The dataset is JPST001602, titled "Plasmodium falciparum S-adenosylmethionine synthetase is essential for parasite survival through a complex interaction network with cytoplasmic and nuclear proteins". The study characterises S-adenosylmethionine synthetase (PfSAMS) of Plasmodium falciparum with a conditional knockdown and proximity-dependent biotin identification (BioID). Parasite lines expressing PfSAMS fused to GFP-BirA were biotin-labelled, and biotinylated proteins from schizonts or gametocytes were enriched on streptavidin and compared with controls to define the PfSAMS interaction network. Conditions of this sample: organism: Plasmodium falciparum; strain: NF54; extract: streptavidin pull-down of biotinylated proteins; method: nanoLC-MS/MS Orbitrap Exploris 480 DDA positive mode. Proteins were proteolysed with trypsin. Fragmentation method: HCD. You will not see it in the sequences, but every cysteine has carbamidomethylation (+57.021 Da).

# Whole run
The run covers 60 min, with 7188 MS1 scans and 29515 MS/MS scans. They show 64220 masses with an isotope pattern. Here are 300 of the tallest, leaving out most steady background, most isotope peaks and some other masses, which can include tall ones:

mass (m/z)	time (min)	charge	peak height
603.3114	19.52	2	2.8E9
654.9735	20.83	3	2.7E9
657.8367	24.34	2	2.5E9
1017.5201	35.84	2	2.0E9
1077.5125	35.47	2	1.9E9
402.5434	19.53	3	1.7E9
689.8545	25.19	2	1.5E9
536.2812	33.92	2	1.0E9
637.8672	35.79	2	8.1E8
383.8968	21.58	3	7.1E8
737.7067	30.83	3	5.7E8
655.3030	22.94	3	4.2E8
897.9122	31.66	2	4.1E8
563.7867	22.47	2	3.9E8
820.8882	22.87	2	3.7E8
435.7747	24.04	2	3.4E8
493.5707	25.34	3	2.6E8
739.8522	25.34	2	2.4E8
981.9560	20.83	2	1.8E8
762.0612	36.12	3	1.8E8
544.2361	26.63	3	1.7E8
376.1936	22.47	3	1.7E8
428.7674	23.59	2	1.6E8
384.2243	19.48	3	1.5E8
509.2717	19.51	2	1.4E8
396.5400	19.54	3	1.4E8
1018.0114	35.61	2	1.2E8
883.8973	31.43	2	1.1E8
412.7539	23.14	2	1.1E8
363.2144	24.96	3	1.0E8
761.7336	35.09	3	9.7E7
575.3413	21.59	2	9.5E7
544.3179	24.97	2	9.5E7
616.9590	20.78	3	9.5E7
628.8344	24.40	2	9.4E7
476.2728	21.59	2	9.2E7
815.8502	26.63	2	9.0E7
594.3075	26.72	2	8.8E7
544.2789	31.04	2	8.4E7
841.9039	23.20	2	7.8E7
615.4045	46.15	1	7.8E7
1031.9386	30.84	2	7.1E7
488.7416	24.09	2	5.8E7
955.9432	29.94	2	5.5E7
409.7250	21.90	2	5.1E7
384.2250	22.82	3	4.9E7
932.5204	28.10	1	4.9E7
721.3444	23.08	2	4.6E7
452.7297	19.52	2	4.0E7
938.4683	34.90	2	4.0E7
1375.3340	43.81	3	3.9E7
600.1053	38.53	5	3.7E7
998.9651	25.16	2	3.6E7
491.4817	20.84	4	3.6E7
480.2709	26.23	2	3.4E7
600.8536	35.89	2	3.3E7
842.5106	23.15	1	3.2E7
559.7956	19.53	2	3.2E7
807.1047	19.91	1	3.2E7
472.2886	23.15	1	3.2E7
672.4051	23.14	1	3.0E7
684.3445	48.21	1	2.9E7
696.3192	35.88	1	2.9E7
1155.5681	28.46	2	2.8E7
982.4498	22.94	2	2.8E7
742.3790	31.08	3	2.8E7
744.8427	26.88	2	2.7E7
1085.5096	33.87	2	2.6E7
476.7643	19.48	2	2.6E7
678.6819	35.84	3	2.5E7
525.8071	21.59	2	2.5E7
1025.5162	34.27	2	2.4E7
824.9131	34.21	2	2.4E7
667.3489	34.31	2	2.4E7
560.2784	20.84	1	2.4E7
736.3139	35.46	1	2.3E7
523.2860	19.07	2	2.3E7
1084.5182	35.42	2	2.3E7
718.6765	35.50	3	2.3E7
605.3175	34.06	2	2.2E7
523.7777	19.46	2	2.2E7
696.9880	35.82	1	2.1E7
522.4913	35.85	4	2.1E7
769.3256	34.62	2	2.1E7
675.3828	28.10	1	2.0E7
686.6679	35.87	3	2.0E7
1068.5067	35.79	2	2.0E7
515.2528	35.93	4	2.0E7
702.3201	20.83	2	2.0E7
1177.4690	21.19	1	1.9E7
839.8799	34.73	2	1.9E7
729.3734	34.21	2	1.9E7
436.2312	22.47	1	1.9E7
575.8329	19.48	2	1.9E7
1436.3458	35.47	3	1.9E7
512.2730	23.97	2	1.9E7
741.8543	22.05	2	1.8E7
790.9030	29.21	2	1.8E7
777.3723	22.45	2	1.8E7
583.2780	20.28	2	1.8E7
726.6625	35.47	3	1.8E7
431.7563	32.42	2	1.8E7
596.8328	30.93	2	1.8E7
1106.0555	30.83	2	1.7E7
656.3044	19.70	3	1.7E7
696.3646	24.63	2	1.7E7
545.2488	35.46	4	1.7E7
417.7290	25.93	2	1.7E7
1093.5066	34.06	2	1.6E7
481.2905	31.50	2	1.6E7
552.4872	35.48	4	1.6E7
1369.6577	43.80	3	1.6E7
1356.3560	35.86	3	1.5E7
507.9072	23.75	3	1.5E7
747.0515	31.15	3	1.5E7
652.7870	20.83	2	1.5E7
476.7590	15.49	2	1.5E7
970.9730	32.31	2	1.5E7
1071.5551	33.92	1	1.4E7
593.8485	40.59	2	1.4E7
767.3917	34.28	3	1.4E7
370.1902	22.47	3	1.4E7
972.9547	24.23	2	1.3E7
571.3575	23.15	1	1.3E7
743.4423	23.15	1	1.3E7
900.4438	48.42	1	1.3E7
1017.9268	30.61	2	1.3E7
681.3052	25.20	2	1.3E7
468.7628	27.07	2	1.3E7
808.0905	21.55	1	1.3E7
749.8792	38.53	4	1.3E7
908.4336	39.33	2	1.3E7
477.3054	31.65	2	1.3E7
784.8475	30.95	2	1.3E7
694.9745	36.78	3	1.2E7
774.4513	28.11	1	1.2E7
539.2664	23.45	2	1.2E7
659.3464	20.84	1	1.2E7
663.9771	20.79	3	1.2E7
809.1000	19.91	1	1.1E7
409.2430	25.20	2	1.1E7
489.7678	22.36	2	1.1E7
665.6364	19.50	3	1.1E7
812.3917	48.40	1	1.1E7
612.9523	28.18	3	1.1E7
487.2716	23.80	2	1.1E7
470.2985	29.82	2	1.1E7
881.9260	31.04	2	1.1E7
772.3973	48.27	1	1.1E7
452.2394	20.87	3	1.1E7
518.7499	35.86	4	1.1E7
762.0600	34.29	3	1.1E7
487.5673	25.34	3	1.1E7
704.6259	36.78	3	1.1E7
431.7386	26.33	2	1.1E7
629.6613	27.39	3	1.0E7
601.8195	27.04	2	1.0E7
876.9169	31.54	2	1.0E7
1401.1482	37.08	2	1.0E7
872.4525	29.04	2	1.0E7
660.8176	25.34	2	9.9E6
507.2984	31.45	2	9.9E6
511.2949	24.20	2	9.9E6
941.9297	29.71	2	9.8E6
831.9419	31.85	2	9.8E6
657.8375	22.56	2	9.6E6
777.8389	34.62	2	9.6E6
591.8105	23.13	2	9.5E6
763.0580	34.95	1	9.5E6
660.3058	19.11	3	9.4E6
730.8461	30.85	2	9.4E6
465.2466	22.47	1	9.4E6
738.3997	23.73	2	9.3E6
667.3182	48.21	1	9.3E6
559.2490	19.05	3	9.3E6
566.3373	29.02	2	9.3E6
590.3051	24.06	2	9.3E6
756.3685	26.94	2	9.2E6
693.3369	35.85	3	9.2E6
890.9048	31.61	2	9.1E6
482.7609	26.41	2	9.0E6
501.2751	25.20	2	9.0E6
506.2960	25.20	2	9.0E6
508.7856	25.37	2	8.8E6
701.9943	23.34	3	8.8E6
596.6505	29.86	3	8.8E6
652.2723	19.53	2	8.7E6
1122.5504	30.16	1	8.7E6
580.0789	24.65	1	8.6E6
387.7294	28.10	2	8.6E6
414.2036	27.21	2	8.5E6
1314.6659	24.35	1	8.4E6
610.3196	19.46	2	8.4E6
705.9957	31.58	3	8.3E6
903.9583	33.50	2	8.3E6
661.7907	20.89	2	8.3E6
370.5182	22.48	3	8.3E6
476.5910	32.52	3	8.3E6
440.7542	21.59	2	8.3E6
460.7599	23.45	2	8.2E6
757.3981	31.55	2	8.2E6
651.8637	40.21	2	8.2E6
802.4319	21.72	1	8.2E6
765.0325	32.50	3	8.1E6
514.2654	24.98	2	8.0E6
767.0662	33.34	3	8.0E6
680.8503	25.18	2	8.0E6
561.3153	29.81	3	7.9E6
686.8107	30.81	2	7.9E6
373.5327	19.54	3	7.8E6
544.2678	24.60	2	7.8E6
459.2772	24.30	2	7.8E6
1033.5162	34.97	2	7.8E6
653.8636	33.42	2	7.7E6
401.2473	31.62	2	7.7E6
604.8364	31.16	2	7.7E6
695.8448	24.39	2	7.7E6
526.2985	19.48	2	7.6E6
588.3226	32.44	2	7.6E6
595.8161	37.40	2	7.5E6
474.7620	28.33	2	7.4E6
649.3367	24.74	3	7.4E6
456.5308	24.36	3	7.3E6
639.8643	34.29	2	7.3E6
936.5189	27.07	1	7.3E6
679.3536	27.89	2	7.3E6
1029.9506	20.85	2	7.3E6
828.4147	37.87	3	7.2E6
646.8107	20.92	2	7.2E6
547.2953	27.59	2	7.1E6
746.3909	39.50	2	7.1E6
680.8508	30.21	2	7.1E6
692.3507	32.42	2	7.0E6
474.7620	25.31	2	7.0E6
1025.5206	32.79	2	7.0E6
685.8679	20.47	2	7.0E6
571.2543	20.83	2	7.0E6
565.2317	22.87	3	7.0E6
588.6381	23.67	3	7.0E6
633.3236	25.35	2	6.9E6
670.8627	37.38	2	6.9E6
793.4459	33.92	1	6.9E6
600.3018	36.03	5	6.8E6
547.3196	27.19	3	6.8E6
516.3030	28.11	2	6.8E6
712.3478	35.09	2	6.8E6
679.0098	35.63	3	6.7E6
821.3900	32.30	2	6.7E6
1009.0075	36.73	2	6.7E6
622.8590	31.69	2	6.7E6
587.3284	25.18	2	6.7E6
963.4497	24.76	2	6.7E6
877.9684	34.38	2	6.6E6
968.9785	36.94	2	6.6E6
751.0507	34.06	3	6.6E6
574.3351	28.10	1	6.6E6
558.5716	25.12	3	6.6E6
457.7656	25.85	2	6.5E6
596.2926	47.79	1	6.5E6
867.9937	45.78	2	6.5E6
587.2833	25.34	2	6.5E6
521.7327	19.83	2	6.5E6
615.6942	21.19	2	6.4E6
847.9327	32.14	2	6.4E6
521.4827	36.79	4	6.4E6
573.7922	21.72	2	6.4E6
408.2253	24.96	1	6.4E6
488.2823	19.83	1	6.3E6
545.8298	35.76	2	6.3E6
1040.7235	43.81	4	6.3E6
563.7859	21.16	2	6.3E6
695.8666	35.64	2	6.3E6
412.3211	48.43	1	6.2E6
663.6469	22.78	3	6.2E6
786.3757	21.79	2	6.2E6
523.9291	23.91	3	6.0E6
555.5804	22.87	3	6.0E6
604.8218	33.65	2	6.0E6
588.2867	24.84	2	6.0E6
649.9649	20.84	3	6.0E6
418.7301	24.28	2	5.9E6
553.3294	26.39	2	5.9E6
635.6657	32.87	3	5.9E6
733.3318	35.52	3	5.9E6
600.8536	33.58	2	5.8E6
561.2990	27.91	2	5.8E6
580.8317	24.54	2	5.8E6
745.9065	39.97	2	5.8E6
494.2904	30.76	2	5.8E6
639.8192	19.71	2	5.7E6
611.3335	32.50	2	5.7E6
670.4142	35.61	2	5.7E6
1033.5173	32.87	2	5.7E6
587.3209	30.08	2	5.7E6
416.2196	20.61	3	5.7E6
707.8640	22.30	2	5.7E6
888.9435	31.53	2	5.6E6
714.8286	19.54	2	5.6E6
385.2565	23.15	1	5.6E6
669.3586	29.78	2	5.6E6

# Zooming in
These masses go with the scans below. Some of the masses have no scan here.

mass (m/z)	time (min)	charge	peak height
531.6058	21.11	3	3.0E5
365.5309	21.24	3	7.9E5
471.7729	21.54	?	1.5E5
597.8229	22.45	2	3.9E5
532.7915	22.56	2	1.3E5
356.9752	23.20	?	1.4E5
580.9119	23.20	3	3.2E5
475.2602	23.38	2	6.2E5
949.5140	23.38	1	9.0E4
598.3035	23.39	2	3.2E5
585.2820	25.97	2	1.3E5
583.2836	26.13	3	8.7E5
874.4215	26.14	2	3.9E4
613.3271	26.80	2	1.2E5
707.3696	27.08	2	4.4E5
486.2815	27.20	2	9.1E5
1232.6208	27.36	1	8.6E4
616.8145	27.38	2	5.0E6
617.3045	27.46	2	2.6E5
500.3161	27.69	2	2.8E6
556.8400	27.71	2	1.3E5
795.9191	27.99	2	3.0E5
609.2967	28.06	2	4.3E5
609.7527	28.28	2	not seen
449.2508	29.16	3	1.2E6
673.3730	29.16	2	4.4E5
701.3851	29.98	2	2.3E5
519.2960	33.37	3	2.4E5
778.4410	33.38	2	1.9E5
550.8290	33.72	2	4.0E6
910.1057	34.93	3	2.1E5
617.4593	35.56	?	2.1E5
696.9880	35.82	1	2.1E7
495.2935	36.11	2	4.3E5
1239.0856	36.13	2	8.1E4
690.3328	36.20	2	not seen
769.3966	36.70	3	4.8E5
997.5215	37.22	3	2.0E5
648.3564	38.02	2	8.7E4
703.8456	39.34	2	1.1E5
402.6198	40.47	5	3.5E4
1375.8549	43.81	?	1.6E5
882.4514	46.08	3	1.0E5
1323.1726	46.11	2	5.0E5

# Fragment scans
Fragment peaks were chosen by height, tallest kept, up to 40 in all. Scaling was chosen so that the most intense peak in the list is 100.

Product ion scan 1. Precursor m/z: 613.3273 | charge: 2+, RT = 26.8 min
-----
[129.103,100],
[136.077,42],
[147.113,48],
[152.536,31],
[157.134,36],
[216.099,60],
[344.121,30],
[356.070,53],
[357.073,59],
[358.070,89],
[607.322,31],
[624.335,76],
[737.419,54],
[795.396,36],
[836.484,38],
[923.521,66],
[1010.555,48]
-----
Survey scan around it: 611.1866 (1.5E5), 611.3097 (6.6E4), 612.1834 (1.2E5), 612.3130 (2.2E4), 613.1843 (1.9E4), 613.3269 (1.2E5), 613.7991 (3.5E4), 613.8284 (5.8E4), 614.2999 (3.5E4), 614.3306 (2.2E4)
Potential peptides: {"TNSSVISNYIK": "99%"}
Assignments: 129.103 = y1-H2O, 136.077 = immonium Y, 147.113 = y1, 216.099 = b2, 624.335 = y5, 737.419 = y6, 836.484 = y7, 923.521 = y8, 1010.555 = y9

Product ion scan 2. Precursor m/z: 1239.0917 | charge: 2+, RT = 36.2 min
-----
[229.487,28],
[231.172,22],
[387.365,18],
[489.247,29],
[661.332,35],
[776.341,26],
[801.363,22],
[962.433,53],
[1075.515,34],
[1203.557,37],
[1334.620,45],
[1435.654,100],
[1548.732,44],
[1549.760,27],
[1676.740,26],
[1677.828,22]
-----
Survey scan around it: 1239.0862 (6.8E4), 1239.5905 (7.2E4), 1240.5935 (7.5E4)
Potential peptides: {"ETIVDNEQITMQIWDTAGQER": "99%"}
Assignments: 489.247 = y4, 661.332 = y6, 776.341 = y7, 801.363 = b7, 962.433 = y8, 1075.515 = y9, 1203.557 = y10, 1334.620 = y11, 1435.654 = y12, 1548.732 = y13

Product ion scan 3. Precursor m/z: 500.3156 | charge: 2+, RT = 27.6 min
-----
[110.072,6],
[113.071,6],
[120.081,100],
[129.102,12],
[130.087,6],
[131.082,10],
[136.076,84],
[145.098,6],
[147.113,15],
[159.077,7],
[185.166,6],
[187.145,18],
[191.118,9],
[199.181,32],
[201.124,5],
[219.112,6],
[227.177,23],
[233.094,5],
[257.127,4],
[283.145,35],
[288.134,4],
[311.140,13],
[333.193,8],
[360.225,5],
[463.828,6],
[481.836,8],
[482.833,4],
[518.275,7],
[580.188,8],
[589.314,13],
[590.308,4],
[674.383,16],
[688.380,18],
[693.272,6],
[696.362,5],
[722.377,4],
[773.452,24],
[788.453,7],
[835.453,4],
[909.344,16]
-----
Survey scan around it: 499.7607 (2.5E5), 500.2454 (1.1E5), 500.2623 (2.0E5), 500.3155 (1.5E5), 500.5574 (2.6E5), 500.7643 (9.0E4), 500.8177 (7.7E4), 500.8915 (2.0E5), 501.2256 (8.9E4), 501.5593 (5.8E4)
Potential peptides: {"LLVSNLNVK": "99%"}
Assignments: 129.102 = y1-H2O, 130.087 = y1-NH3, 147.113 = y1, 199.181 = a2, 227.177 = b2, 360.225 = y3, 674.383 = y6, 773.452 = y7
Probable second peptide in the scan: YFVAANWK/2 at m/z 499.76, with 311.140 = b2, 333.193 = y2, 518.275 = y4, 589.314 = y5, 688.380 = y6, 835.453 = y7

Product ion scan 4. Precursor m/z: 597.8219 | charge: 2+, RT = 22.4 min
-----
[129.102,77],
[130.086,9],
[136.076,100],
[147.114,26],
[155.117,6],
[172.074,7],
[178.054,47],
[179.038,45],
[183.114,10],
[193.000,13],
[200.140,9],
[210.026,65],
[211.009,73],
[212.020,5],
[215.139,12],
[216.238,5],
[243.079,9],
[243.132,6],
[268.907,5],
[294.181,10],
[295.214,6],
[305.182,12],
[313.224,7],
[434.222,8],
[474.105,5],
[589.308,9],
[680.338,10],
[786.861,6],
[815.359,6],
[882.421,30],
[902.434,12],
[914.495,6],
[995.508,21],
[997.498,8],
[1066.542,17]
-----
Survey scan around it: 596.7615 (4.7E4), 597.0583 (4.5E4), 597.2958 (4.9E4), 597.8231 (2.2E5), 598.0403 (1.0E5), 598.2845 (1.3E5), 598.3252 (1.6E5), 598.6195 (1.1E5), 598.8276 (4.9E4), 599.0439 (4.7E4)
Potential peptides: {"KAISDVFEGTK": "99%"}
Assignments: 129.102 = y1-H2O, 130.086 = y1-NH3, 147.114 = y1, 183.114 = b2-NH3, 200.140 = b2, 295.214 = b3-H2O, 305.182 = y3, 313.224 = b3, 434.222 = y4, 589.308 = prec-NH3 2+, 882.421 = y8, 995.508 = y9, 1066.542 = y10

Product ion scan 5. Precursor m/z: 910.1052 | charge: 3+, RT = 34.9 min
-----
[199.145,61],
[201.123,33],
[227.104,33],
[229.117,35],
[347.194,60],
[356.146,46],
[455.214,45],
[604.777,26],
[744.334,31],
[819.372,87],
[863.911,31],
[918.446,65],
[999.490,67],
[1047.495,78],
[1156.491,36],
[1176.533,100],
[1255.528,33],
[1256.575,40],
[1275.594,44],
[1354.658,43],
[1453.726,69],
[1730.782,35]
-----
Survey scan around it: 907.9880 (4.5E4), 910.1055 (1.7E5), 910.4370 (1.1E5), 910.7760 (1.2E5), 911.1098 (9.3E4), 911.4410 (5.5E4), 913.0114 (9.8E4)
Potential peptides: {"VVEEEGEKVPEEVVEEVDEEVAEK": "90%"}
Assignments: 199.145 = b2, 201.123 = VE-CO internal, 227.104 = PE internal, 229.117 = VE internal, 347.194 = y3, 356.146 = PEE internal, 455.214 = VPEE internal, 604.777 = b11-NH3 2+, 819.372 = y7, 918.446 = y8, 999.490 = b9, 1047.495 = y9, 1176.533 = y10, 1256.575 = y22-H2O 2+, 1275.594 = y11, 1354.658 = b12, 1453.726 = b13

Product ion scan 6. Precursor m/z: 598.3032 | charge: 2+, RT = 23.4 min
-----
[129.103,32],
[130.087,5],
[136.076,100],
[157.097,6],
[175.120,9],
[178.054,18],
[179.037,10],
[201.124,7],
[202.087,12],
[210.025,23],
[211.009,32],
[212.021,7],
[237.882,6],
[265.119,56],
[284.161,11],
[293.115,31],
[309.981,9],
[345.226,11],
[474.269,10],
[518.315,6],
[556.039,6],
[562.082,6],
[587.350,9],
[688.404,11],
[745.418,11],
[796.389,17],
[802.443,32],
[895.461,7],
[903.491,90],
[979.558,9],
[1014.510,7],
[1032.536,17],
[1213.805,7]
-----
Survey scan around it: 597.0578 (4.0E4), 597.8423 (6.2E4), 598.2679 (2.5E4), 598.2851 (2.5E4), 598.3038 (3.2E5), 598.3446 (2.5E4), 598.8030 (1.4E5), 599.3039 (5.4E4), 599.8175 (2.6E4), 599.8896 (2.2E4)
Potential peptides: {"YETGGTLEGLR": "99%"}
Assignments: 136.076 = immonium Y, 175.120 = y1, 265.119 = a2, 293.115 = b2, 345.226 = y3, 474.269 = y4, 587.350 = y5, 688.404 = y6, 745.418 = y7, 802.443 = y8, 903.491 = y9, 1032.536 = y10

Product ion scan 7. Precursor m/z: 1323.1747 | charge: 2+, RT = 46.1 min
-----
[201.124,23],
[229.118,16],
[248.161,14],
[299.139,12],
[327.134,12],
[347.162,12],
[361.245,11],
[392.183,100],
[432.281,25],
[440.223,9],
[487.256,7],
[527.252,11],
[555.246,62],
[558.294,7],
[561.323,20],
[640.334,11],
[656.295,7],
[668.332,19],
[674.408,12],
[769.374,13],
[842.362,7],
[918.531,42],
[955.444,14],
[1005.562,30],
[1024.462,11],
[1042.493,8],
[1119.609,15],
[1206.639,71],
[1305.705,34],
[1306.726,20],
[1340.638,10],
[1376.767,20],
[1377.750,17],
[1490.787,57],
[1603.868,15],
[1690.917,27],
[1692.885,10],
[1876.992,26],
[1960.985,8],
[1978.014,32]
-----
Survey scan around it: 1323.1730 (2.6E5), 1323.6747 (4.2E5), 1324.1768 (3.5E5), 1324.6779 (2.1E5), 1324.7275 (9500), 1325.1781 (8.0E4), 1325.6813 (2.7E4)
Potential peptides: {"DIYYITGESINAVSNSPFLEALTK": "99%"}
Assignments: 201.124 = a2, 229.118 = b2, 248.161 = y2, 299.139 = YY-CO internal, 327.134 = YY internal, 361.245 = y3, 392.183 = b3, 432.281 = y4, 487.256 = PFLE internal, 527.252 = a4, 555.246 = b4, 558.294 = PFLEA internal, 561.323 = y5, 640.334 = a5, 668.332 = b5, 674.408 = y6, 769.374 = b6, 918.531 = y8, 955.444 = b8, 1005.562 = y9, 1024.462 = b9-H2O, 1119.609 = y10, 1206.639 = y11, 1305.705 = y12, 1340.638 = b12, 1490.787 = y14, 1603.868 = y15, 1690.917 = y16, 1960.985 = y19-NH3, 1978.014 = y19

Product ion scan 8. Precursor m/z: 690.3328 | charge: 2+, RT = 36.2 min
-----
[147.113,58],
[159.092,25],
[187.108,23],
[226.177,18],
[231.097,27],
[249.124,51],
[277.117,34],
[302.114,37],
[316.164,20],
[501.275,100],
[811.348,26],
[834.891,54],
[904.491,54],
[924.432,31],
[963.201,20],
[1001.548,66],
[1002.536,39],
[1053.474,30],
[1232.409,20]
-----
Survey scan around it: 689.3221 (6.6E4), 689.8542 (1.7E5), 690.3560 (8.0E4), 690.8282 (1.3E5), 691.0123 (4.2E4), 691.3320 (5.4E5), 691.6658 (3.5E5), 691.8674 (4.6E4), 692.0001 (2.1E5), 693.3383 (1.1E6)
Potential peptides: none found

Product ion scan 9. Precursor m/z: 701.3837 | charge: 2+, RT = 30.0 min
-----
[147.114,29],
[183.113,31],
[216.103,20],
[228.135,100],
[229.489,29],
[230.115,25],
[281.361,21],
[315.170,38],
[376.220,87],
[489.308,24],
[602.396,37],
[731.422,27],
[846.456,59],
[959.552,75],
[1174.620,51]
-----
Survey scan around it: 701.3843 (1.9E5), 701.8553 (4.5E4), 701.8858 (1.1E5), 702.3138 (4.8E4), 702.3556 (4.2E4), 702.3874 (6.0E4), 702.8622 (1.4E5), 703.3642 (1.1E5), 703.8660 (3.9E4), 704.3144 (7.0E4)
Potential peptides: {"LNSQLDELITQK": "99%"}
Assignments: 147.114 = y1, 228.135 = b2, 230.115 = TQ internal, 315.170 = b3, 376.220 = y3, 489.308 = y4, 602.396 = y5, 731.422 = y6, 846.456 = y7, 959.552 = y8, 1174.620 = y10

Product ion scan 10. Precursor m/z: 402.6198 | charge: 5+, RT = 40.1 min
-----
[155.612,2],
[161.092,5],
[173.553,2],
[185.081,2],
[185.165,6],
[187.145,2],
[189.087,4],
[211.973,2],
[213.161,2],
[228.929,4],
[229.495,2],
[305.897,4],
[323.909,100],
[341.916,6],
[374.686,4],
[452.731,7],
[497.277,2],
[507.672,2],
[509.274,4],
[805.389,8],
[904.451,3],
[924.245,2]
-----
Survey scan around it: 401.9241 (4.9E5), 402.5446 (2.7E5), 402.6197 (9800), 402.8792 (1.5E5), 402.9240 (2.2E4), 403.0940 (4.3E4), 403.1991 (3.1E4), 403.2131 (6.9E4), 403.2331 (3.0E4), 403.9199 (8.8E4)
Potential peptides: unknown

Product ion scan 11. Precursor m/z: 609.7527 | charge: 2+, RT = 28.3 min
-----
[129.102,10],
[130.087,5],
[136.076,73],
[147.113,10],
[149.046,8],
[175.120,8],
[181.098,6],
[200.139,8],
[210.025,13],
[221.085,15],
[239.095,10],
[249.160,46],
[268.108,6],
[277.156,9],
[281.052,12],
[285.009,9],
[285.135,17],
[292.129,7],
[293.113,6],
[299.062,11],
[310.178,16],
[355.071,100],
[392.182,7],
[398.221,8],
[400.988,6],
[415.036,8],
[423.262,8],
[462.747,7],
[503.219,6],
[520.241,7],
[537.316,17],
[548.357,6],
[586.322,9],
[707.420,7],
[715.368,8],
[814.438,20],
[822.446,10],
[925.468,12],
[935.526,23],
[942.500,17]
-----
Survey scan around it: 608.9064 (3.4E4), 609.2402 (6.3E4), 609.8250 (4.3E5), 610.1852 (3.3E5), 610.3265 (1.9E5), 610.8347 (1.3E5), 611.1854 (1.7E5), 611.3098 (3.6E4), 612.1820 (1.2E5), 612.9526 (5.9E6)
Potential peptides: no reliable match

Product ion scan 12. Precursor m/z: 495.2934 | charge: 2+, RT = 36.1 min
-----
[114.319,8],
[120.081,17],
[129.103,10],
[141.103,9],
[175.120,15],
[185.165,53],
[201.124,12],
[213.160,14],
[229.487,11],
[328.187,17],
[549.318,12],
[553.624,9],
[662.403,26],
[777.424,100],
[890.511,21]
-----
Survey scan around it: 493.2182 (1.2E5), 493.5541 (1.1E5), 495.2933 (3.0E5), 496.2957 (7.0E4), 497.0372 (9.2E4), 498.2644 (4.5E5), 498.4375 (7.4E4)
Potential peptides: {"VLDINLFR": "99%"}
Assignments: 120.081 = immonium F, 175.120 = y1, 185.165 = a2, 213.160 = b2, 328.187 = b3, 549.318 = y4, 662.403 = y5, 777.424 = y6, 890.511 = y7

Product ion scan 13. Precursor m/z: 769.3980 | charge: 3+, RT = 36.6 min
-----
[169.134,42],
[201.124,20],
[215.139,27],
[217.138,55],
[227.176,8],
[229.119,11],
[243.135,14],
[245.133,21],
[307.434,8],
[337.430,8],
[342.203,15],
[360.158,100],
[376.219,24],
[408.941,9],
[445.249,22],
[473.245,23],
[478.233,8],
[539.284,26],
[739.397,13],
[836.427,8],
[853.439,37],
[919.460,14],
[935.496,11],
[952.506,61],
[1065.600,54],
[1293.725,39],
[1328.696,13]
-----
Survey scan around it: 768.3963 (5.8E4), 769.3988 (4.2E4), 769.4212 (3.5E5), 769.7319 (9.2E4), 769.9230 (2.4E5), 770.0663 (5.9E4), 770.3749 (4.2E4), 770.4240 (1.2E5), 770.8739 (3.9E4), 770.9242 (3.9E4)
Potential peptides: no reliable match
Several fragments fit a peptide of similar m/z: LMDIIVNSLYTQK/2 at m/z 769.42, with 245.133 = b2, 360.158 = b3, 376.219 = y3, 473.245 = b4, 539.284 = y4, 739.397 = y6, 853.439 = y7, 952.506 = y8, 1065.600 = y9

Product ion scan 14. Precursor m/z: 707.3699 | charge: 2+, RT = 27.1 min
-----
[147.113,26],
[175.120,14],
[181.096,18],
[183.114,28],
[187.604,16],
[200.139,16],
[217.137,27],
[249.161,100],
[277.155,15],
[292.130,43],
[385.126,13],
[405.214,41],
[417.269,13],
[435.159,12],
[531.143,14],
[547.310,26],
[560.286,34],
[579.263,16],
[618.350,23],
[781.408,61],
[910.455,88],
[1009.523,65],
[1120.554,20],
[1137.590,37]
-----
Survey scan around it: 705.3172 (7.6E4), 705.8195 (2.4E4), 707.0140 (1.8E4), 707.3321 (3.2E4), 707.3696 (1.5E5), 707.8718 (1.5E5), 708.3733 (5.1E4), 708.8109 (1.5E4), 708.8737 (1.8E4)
Potential peptides: {"LYQVEYASEAIK": "99%"}
Assignments: 147.113 = y1, 249.161 = a2, 277.155 = b2, 292.130 = YQ internal, 405.214 = b3, 547.310 = y5, 560.286 = y10-H2O 2+, 618.350 = y6, 781.408 = y7, 910.455 = y8, 1009.523 = y9, 1120.554 = y10-NH3, 1137.590 = y10

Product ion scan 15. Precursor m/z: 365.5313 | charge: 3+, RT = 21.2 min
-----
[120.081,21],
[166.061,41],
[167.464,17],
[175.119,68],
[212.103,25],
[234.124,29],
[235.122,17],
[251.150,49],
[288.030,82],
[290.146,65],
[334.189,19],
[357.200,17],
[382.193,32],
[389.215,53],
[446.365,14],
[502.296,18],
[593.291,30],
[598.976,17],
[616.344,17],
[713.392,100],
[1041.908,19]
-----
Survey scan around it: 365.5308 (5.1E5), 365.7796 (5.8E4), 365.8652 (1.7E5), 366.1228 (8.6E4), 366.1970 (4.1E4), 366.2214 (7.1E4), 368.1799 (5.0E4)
Potential peptides: {"MIHPNIVDR": "99%"}
Assignments: 175.119 = y1, 212.103 = PN internal, 235.122 = HP internal, 251.150 = IH internal, 290.146 = y2, 357.200 = y6 2+, 382.193 = b3, 389.215 = y3, 502.296 = y4, 593.291 = b5, 616.344 = y5, 713.392 = y6

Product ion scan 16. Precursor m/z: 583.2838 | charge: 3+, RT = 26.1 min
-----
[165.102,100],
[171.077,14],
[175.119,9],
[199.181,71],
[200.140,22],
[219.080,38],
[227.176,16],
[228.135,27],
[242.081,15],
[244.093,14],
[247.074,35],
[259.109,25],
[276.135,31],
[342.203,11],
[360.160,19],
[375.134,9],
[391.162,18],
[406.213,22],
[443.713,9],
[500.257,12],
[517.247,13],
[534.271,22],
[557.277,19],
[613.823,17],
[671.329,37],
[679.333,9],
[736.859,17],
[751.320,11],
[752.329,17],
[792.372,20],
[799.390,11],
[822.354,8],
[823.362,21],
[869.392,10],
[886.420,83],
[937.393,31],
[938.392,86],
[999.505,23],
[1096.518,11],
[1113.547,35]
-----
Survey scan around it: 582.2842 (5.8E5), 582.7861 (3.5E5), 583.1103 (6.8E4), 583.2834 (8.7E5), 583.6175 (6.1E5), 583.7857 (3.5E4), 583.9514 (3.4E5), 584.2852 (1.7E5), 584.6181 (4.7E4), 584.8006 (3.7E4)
Potential peptides: {"FQDMLNISQHQCVK": "99%"}
Assignments: 200.140 = LN-CO internal, 219.080 = DM-CO internal, 228.135 = LN internal, 244.093 = QD internal, 247.074 = DM internal, 259.109 = b2-NH3, 276.135 = b2, 360.160 = DML internal, 375.134 = QDM internal, 391.162 = b3, 406.213 = y3, 443.713 = y7 2+, 500.257 = y8 2+, 517.247 = y4-NH3, 534.271 = y4, 557.277 = y9 2+, 613.823 = y10 2+, 671.329 = y5, 679.333 = y11 2+, 736.859 = y12 2+, 799.390 = y6, 869.392 = y7-NH3, 886.420 = y7, 999.505 = y8, 1096.518 = y9-NH3, 1113.547 = y9

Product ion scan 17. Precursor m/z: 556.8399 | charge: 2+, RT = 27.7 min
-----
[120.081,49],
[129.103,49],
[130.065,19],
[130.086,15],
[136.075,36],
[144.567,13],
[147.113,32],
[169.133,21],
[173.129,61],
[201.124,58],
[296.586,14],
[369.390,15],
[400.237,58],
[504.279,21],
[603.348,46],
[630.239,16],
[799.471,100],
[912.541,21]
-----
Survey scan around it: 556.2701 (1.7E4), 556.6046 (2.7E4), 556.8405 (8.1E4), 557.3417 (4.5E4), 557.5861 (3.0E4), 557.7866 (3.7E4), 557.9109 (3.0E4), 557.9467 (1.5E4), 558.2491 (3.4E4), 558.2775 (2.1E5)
Potential peptides: {"SIIPVVTQQK": "99%"}
Assignments: 129.103 = y1-H2O, 130.086 = y1-NH3, 147.113 = y1, 173.129 = a2, 201.124 = b2, 400.237 = y7 2+, 504.279 = y4, 603.348 = y5, 799.471 = y7

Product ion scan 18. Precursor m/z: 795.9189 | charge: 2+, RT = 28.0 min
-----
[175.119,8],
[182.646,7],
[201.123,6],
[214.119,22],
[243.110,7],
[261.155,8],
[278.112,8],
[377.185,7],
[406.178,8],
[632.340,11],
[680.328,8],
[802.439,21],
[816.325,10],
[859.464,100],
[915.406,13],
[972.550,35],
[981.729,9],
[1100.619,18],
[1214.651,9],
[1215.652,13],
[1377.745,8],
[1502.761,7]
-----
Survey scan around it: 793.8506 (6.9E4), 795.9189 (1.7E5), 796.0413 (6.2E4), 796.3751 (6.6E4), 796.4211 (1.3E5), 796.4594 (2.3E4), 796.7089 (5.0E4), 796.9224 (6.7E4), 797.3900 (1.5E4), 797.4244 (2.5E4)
Potential peptides: {"VNYNQIGGLSEQIR": "99%"}
Assignments: 175.119 = y1, 201.123 = LS internal, 214.119 = b2, 243.110 = NQ internal, 278.112 = NY internal, 377.185 = b3, 632.340 = y5, 802.439 = y7, 859.464 = y8, 972.550 = y9, 1100.619 = y10, 1214.651 = y11

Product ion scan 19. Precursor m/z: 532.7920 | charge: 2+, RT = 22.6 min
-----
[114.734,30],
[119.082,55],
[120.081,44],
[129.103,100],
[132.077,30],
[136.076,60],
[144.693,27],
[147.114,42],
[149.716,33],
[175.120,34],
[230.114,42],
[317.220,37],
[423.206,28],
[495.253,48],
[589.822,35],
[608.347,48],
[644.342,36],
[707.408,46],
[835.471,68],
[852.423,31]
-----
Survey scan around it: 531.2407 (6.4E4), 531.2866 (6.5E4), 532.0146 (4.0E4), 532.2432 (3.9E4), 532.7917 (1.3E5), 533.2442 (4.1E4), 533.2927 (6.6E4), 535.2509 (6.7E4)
Potential peptides: {"TQQVLNSFK": "99%"}
Assignments: 120.081 = immonium F, 129.103 = y1-H2O, 147.114 = y1, 230.114 = b2, 495.253 = y4, 608.347 = y5, 707.408 = y6, 835.471 = y7

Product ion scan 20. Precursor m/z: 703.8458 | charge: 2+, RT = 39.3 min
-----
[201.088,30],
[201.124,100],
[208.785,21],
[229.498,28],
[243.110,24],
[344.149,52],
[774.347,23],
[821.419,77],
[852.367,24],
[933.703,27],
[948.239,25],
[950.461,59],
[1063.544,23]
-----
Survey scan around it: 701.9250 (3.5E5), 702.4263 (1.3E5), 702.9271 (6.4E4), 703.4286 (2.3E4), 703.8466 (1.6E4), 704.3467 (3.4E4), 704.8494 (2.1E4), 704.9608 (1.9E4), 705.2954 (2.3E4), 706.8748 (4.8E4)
Potential peptides: {"DIDIEGLEEAFR": "90%"}
Assignments: 201.088 = EA internal, 201.124 = a2, 344.149 = b3, 821.419 = y7, 950.461 = y8, 1063.544 = y9

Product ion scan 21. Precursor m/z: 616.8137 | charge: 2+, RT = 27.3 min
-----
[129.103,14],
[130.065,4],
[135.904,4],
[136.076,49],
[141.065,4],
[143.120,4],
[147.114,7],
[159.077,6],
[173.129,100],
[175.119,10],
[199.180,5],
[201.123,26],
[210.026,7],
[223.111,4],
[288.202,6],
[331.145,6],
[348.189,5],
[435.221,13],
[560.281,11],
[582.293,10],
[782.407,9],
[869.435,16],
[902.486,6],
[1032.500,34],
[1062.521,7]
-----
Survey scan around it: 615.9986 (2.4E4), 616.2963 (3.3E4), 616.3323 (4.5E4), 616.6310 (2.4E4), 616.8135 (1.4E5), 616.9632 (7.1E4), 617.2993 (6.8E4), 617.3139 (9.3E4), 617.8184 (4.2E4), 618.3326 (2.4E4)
Potential peptides: {"TVYSSIFSNSK": "99%"}
Assignments: 129.103 = y1-H2O, 136.076 = immonium Y, 147.114 = y1, 173.129 = a2, 201.123 = b2, 348.189 = y3, 435.221 = y4, 582.293 = y5, 782.407 = y7, 869.435 = y8, 1032.500 = y9

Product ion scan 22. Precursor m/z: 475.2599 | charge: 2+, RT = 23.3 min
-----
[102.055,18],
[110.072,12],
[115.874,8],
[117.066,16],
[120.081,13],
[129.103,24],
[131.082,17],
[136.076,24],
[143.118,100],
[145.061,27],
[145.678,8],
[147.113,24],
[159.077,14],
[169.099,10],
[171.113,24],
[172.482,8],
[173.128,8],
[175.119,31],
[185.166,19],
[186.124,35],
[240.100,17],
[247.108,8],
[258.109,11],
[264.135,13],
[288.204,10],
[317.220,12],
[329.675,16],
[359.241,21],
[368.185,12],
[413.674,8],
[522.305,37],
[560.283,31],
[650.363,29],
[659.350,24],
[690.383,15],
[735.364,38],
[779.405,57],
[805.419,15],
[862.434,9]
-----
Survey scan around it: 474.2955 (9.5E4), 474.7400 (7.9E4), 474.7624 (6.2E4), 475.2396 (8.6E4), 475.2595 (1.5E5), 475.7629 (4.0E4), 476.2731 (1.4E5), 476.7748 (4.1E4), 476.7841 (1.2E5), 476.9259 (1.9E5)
Potential peptides: {"GIEQYAIR": "99%"}
Assignments: 102.055 = immonium E, 136.076 = immonium Y, 143.118 = a2, 171.113 = b2, 175.119 = y1, 240.100 = EQ-H2O internal, 258.109 = EQ internal, 288.204 = y2, 359.241 = y3, 522.305 = y4, 650.363 = y5, 779.405 = y6

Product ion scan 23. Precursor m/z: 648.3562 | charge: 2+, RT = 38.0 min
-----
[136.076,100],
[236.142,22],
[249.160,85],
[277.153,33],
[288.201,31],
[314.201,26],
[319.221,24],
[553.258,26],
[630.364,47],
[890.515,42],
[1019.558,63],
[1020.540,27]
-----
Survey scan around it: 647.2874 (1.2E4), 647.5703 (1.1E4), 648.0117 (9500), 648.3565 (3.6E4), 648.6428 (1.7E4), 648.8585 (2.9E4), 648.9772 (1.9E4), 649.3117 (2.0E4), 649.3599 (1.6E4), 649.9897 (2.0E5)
Potential peptides: {"LYEFILNDIR": "99%"}
Assignments: 136.076 = immonium Y, 249.160 = a2, 277.153 = b2, 288.201 = y2, 553.258 = b4, 630.364 = y5, 890.515 = y7, 1019.558 = y8

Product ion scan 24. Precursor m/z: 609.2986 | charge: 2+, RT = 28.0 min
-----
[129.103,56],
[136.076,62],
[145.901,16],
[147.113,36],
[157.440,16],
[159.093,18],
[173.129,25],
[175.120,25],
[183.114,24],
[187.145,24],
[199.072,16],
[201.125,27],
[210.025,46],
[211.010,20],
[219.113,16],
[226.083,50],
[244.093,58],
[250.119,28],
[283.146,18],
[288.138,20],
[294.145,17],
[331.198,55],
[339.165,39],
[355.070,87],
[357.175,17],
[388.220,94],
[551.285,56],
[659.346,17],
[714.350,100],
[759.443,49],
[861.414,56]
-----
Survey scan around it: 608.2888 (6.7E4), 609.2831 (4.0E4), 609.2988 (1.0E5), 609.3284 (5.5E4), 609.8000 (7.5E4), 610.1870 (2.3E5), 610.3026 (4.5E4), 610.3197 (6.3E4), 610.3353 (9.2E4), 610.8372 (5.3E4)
Potential peptides: {"ENLFYYGPSK": "99%"}
Assignments: 129.103 = y1-H2O, 136.076 = immonium Y, 147.113 = y1, 226.083 = b2-H2O, 244.093 = b2, 331.198 = y3, 339.165 = b3-H2O, 357.175 = b3, 388.220 = y4, 551.285 = y5, 714.350 = y6, 861.414 = y7

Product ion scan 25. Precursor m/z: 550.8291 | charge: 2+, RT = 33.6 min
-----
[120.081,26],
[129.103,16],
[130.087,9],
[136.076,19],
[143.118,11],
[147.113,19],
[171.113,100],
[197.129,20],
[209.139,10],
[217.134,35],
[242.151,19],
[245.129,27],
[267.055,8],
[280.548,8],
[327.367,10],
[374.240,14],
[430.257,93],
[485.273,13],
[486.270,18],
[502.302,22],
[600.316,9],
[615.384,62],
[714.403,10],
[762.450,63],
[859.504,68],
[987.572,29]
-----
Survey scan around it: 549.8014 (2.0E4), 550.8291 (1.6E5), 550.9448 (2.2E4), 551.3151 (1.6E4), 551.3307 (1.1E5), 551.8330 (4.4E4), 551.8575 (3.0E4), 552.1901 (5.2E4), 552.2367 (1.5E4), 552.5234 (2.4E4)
Potential peptides: {"LGAPFLQNLK": "99%"}
Assignments: 120.081 = immonium F, 129.103 = y1-H2O, 130.087 = y1-NH3, 143.118 = a2, 147.113 = y1, 171.113 = b2, 217.134 = PF-CO internal, 242.151 = b3, 245.129 = PF internal, 374.240 = y3, 430.257 = y7 2+, 485.273 = y4-NH3, 486.270 = b5, 502.302 = y4, 600.316 = PFLQN internal, 615.384 = y5, 762.450 = y6, 859.504 = y7, 987.572 = y9

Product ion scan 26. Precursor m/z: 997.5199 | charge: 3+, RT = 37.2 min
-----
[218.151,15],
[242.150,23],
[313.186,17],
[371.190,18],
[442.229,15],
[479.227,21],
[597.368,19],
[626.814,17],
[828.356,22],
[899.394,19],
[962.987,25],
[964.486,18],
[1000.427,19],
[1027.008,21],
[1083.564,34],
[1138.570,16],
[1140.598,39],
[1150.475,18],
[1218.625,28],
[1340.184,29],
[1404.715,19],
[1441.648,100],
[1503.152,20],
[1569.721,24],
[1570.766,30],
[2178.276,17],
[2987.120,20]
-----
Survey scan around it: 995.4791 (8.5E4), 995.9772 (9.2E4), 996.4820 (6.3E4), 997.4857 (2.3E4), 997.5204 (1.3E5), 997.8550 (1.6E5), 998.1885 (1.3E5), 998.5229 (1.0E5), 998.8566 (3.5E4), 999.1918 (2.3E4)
Potential peptides: {"ALQENGVLLEGALLKPNMVTAGYECTAK": "90%"}
Assignments: 218.151 = y2, 242.150 = LQ internal, 313.186 = b3, 371.190 = LQE internal, 442.229 = b4, 479.227 = y4, 828.356 = y7, 899.394 = y8, 1000.427 = y9, 1027.008 = y19 2+, 1441.648 = y13, 1569.721 = y14

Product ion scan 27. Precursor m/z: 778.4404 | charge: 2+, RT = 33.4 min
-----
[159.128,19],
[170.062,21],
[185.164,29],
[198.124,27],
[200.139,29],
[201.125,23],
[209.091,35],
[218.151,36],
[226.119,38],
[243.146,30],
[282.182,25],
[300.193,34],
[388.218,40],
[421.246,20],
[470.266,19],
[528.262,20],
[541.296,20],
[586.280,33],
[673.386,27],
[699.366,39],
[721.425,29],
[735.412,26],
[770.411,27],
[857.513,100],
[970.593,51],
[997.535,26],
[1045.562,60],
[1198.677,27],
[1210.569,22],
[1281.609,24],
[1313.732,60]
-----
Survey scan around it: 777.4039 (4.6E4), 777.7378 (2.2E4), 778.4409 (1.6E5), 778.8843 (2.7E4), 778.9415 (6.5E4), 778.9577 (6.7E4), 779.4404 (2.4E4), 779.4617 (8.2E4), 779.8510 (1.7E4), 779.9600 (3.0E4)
Potential peptides: {"NKDDLIAIENIVAK": "99%"}
Assignments: 200.139 = y2-H2O, 201.125 = y2-NH3, 218.151 = y2, 226.119 = b2-NH3, 243.146 = b2, 300.193 = y3-NH3, 586.280 = b5, 673.386 = y6, 699.366 = b6, 721.425 = y13 2+, 770.411 = b7, 857.513 = y8, 970.593 = y9, 1313.732 = y12

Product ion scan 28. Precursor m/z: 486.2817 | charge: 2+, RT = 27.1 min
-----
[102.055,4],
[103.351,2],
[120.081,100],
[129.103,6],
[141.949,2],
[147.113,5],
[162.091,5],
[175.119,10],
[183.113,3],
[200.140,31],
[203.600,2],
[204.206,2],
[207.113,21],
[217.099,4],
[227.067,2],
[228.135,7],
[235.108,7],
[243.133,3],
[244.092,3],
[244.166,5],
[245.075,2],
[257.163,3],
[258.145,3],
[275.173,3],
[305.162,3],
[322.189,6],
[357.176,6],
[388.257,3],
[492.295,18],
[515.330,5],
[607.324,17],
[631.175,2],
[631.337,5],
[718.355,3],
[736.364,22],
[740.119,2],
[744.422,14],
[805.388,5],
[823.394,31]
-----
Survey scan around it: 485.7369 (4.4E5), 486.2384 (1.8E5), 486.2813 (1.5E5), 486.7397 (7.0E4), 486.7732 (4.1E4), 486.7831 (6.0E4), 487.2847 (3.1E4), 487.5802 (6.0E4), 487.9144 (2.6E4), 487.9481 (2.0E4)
Potential peptides: {"INIENIQK": "98%"}
Assignments: 102.055 = immonium E, 129.103 = y1-H2O, 147.113 = y1, 200.140 = a2, 228.135 = b2, 257.163 = y2-H2O, 258.145 = y2-NH3, 275.173 = y2, 388.257 = y3, 631.337 = y5, 744.422 = y6

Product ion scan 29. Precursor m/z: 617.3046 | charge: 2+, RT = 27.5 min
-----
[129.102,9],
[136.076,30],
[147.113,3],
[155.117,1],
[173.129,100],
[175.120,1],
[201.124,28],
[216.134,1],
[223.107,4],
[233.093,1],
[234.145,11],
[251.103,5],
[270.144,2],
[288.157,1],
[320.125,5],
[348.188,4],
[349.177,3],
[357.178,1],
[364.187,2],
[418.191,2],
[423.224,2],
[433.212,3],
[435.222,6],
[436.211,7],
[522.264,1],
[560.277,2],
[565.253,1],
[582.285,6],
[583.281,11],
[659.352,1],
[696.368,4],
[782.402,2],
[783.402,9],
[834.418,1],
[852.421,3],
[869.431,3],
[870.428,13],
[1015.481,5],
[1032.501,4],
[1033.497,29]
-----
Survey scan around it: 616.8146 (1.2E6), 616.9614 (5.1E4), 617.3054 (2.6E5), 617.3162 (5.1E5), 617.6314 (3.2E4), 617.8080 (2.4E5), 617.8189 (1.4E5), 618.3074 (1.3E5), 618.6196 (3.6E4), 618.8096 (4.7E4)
Compared with scan 21, the neutral mass is about 0.98 Da heavier. Recurring here: that scan's b2 and y1. Moved by the same mass: that scan's y3 to 349.177, y4 to 436.211, y5 to 583.281, y7 to 783.402, y8 to 870.428.
Potential peptides: {"TVYSSIFSN[Deamidated]SK": "98%"}
Assignments: 136.076 = immonium Y, 147.113 = y1, 173.129 = a2, 201.124 = b2, 216.134 = y2-H2O, 234.145 = y2, 288.157 = SSI internal, 349.177 = y3, 364.187 = b3, 418.191 = y4-H2O, 433.212 = b4-H2O, 436.211 = y4, 583.281 = y5, 696.368 = y6, 783.402 = y7, 852.421 = y8-H2O, 870.428 = y8, 1015.481 = y9-H2O, 1033.497 = y9

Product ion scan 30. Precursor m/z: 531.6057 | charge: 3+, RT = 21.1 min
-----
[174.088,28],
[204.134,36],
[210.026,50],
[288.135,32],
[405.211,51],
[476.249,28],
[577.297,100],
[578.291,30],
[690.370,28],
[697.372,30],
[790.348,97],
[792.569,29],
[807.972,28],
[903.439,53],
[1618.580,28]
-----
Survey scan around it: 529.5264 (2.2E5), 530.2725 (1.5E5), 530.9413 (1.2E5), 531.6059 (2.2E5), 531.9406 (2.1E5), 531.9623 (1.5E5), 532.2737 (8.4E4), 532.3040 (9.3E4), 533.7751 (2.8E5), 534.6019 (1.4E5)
Potential peptides: {"NSYRPGDIITASNGK": "90%"}
Assignments: 174.088 = a2, 204.134 = y2, 405.211 = y4, 476.249 = y5, 577.297 = y6, 690.370 = y7, 790.348 = b7, 903.439 = b8

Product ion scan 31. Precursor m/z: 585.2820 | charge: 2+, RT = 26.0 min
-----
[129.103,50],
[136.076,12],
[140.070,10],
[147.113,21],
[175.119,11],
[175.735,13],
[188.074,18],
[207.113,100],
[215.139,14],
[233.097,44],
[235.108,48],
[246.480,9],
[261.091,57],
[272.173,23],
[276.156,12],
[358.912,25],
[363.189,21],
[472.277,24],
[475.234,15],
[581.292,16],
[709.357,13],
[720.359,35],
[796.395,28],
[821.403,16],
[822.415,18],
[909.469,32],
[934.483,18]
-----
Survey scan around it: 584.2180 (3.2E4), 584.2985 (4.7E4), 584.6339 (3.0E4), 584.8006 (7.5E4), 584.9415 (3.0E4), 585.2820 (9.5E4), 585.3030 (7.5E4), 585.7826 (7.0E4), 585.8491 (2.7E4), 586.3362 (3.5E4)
Potential peptides: {"MELSQFATDK": "99%"}
Assignments: 129.103 = y1-H2O, 147.113 = y1, 233.097 = a2, 261.091 = b2, 363.189 = y3, 581.292 = y5, 709.357 = y6, 796.395 = y7, 909.469 = y8

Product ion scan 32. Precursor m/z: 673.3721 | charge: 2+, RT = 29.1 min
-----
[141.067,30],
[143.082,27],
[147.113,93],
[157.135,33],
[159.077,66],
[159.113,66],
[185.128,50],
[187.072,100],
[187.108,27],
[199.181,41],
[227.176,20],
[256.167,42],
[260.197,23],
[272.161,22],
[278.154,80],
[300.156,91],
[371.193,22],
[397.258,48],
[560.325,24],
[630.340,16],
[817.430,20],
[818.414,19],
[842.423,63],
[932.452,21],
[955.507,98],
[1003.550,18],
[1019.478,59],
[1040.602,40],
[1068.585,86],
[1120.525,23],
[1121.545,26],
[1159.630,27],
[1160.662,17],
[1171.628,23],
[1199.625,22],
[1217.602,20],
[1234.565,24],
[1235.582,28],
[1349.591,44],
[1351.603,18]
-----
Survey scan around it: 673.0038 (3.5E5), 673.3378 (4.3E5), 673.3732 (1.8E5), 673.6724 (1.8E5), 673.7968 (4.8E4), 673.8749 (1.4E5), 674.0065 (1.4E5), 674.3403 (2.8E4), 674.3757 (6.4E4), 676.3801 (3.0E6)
Potential peptides: {"SVGVMRPDLIMK": "99%"}
Assignments: 147.113 = y1, 159.113 = a2, 187.108 = b2, 256.167 = VGV internal, 278.154 = y2, 630.340 = b6, 842.423 = b8, 955.507 = b9, 1003.550 = y8, 1068.585 = b10, 1159.630 = y10, 1171.628 = a11, 1199.625 = b11

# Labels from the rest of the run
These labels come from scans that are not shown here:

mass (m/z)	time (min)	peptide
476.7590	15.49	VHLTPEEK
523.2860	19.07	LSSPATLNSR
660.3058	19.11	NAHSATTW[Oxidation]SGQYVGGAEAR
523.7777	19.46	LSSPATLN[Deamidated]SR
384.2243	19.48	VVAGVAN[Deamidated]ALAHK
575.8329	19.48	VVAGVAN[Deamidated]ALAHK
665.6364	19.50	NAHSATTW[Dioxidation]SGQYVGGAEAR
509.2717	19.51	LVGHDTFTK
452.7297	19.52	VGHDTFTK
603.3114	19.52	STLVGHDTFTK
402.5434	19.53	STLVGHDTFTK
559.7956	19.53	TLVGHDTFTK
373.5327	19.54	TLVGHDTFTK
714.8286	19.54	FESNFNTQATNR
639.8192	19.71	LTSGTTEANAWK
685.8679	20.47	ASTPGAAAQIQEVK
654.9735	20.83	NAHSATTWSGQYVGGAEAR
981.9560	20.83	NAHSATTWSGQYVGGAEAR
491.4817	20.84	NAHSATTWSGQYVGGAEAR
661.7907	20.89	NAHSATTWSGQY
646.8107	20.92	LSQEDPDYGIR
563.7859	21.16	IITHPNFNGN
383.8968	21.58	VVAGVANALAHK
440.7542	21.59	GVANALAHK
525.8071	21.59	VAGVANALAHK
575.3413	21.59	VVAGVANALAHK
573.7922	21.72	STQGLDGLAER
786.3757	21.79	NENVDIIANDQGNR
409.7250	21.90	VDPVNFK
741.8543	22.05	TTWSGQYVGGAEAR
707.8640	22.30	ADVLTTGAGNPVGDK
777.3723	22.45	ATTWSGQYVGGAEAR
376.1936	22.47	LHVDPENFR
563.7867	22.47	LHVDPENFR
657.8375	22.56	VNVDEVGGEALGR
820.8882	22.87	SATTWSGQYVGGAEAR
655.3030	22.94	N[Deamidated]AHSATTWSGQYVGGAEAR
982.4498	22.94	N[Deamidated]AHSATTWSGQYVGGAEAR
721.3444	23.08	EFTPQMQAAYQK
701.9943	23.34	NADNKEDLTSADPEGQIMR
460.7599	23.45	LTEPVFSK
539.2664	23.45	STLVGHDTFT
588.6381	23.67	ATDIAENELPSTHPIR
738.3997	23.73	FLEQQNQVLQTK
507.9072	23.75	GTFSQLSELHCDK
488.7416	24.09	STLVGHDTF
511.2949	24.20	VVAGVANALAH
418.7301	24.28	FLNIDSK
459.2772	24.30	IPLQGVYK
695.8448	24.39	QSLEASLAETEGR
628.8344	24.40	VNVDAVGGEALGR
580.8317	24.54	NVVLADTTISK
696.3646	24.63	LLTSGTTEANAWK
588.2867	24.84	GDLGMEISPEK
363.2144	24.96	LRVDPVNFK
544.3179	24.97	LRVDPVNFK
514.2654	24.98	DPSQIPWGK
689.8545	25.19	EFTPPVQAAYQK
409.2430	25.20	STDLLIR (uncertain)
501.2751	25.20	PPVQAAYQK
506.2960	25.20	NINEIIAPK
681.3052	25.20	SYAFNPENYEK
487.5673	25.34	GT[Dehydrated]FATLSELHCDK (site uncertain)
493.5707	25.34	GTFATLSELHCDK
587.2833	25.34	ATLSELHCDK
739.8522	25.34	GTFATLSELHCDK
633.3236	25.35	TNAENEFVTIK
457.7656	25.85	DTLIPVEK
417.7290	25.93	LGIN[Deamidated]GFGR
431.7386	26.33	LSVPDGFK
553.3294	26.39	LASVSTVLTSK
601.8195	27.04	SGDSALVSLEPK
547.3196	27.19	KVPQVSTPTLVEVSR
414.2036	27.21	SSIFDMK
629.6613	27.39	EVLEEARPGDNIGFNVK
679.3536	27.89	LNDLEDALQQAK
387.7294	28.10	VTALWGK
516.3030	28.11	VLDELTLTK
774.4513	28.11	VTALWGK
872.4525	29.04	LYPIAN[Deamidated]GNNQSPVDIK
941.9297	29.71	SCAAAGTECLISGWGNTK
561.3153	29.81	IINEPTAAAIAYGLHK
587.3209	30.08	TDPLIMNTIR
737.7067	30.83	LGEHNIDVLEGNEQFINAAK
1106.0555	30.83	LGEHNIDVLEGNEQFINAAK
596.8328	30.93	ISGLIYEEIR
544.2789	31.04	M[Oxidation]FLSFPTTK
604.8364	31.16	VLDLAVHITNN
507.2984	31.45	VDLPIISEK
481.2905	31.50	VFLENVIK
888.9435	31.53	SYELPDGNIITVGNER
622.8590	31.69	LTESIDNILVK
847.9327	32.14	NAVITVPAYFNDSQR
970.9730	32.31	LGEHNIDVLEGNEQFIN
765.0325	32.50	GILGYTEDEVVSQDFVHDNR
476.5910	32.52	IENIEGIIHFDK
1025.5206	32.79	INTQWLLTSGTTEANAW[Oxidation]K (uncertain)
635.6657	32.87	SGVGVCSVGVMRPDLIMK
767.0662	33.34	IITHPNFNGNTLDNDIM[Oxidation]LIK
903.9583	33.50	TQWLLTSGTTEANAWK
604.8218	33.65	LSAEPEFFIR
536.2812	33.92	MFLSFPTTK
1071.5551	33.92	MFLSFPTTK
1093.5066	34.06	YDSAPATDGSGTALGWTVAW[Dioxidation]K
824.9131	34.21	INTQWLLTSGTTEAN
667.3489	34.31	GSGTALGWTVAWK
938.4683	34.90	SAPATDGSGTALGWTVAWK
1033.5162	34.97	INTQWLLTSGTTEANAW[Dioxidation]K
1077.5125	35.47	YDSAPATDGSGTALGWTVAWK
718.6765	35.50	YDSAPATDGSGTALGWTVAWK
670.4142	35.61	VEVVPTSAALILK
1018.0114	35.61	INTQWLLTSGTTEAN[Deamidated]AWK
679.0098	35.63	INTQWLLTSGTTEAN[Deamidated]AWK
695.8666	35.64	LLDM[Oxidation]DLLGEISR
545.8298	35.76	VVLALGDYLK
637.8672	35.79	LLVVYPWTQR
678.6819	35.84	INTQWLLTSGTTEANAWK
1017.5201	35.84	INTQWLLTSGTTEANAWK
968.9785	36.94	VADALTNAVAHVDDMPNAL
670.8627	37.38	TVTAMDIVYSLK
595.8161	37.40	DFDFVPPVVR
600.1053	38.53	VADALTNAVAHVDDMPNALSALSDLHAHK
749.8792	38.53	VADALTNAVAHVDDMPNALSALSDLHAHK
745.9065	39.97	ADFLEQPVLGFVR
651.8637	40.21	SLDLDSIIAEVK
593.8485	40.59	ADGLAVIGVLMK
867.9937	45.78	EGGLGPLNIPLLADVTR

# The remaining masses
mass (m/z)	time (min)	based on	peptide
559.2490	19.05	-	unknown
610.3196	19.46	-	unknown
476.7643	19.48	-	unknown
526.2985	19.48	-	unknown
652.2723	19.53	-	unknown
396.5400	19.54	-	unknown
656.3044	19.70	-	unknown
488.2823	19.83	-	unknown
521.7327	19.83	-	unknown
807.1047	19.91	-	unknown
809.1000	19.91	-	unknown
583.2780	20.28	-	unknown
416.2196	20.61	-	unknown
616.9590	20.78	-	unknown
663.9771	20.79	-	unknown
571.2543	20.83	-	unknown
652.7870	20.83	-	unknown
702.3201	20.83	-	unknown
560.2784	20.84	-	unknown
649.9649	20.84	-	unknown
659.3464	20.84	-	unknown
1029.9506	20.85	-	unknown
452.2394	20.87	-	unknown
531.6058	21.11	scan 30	NSYRPGDIITASNGK
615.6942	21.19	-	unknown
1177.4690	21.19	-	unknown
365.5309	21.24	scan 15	MIHPNIVDR
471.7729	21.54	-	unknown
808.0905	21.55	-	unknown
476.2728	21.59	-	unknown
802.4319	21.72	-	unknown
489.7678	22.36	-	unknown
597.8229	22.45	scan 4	KAISDVFEGTK
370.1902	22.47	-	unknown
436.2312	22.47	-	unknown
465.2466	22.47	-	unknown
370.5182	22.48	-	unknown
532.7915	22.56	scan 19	TQQVLNSFK
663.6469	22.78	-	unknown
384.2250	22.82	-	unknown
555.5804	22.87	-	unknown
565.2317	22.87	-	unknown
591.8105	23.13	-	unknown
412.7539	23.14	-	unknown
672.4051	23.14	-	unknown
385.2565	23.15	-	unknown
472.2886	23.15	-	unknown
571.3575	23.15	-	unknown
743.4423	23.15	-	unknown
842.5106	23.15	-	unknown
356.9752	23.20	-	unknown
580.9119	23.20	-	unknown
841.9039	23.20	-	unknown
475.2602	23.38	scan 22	GIEQYAIR
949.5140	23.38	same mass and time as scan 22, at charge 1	GIEQYAIR
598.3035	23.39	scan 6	YETGGTLEGLR
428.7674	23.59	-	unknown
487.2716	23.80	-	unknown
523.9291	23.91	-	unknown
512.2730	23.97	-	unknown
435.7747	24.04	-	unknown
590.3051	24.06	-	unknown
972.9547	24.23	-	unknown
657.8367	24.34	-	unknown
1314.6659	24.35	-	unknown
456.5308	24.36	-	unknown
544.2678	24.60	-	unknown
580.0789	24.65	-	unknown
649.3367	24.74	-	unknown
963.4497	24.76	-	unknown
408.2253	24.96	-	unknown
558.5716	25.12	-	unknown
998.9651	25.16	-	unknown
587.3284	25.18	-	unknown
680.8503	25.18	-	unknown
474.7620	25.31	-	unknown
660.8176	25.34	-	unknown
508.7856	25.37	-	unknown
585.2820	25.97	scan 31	MELSQFATDK
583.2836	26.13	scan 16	FQDMLNISQHQCVK
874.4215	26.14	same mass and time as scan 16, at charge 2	FQDMLNISQHQCVK
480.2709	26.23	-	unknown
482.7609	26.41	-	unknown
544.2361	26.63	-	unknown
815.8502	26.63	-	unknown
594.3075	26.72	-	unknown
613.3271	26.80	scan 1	TNSSVISNYIK
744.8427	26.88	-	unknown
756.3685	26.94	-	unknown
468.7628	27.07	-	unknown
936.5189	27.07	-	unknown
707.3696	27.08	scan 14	LYQVEYASEAIK
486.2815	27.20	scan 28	INIENIQK
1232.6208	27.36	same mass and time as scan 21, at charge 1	TVYSSIFSNSK
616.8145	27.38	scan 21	TVYSSIFSNSK
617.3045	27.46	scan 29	TVYSSIFSN[Deamidated]SK
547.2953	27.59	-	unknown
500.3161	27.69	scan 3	LLVSNLNVK
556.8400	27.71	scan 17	SIIPVVTQQK
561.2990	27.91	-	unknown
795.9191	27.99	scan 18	VNYNQIGGLSEQIR
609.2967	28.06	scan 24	ENLFYYGPSK
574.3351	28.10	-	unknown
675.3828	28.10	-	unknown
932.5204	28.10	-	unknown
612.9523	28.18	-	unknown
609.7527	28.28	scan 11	unknown
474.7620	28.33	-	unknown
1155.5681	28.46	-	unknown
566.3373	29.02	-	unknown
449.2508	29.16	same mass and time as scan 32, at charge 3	SVGVMRPDLIMK
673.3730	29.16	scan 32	SVGVMRPDLIMK
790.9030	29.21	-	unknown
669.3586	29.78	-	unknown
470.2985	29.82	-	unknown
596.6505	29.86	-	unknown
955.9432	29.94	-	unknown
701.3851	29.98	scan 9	LNSQLDELITQK
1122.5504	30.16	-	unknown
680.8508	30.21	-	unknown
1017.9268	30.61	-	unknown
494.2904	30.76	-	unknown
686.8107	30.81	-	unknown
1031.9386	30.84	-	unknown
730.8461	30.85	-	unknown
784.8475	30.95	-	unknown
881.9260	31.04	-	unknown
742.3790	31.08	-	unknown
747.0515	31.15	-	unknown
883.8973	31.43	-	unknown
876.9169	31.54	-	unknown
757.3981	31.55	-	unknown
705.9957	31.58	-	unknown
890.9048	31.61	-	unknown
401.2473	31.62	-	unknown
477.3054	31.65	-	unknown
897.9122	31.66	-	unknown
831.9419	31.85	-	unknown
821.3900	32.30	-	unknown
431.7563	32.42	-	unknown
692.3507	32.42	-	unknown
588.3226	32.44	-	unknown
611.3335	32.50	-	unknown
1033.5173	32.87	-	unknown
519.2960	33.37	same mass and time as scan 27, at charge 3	NKDDLIAIENIVAK
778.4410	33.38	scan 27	NKDDLIAIENIVAK
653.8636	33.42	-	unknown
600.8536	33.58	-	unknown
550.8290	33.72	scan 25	LGAPFLQNLK
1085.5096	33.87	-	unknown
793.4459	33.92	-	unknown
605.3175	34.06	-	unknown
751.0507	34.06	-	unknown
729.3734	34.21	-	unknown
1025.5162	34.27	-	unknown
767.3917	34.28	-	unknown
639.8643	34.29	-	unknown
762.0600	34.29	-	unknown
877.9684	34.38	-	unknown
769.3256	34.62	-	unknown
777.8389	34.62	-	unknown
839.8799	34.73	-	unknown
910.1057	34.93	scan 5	VVEEEGEKVPEEVVEEVDEEVAEK
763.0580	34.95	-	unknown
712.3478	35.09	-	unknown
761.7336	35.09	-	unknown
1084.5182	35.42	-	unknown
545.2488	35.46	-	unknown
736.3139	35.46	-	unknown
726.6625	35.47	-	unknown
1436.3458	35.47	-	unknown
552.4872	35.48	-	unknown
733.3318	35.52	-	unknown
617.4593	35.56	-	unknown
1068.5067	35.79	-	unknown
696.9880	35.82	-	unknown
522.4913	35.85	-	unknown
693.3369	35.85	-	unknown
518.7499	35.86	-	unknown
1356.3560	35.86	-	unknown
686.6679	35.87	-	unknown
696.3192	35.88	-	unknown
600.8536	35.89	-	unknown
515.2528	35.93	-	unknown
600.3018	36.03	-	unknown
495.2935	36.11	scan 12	VLDINLFR
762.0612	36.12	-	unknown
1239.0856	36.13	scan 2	ETIVDNEQITMQIWDTAGQER
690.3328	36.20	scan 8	unknown
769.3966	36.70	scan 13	unknown
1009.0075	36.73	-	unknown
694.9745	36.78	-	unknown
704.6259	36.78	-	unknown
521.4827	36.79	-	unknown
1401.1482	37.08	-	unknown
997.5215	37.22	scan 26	ALQENGVLLEGALLKPNMVTAGYECTAK
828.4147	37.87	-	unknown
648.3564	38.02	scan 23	LYEFILNDIR
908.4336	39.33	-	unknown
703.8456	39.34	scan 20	DIDIEGLEEAFR
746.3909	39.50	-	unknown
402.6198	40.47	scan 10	unknown
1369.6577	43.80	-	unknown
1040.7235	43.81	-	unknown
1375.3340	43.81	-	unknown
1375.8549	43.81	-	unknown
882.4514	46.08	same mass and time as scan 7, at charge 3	DIYYITGESINAVSNSPFLEALTK
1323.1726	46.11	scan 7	DIYYITGESINAVSNSPFLEALTK
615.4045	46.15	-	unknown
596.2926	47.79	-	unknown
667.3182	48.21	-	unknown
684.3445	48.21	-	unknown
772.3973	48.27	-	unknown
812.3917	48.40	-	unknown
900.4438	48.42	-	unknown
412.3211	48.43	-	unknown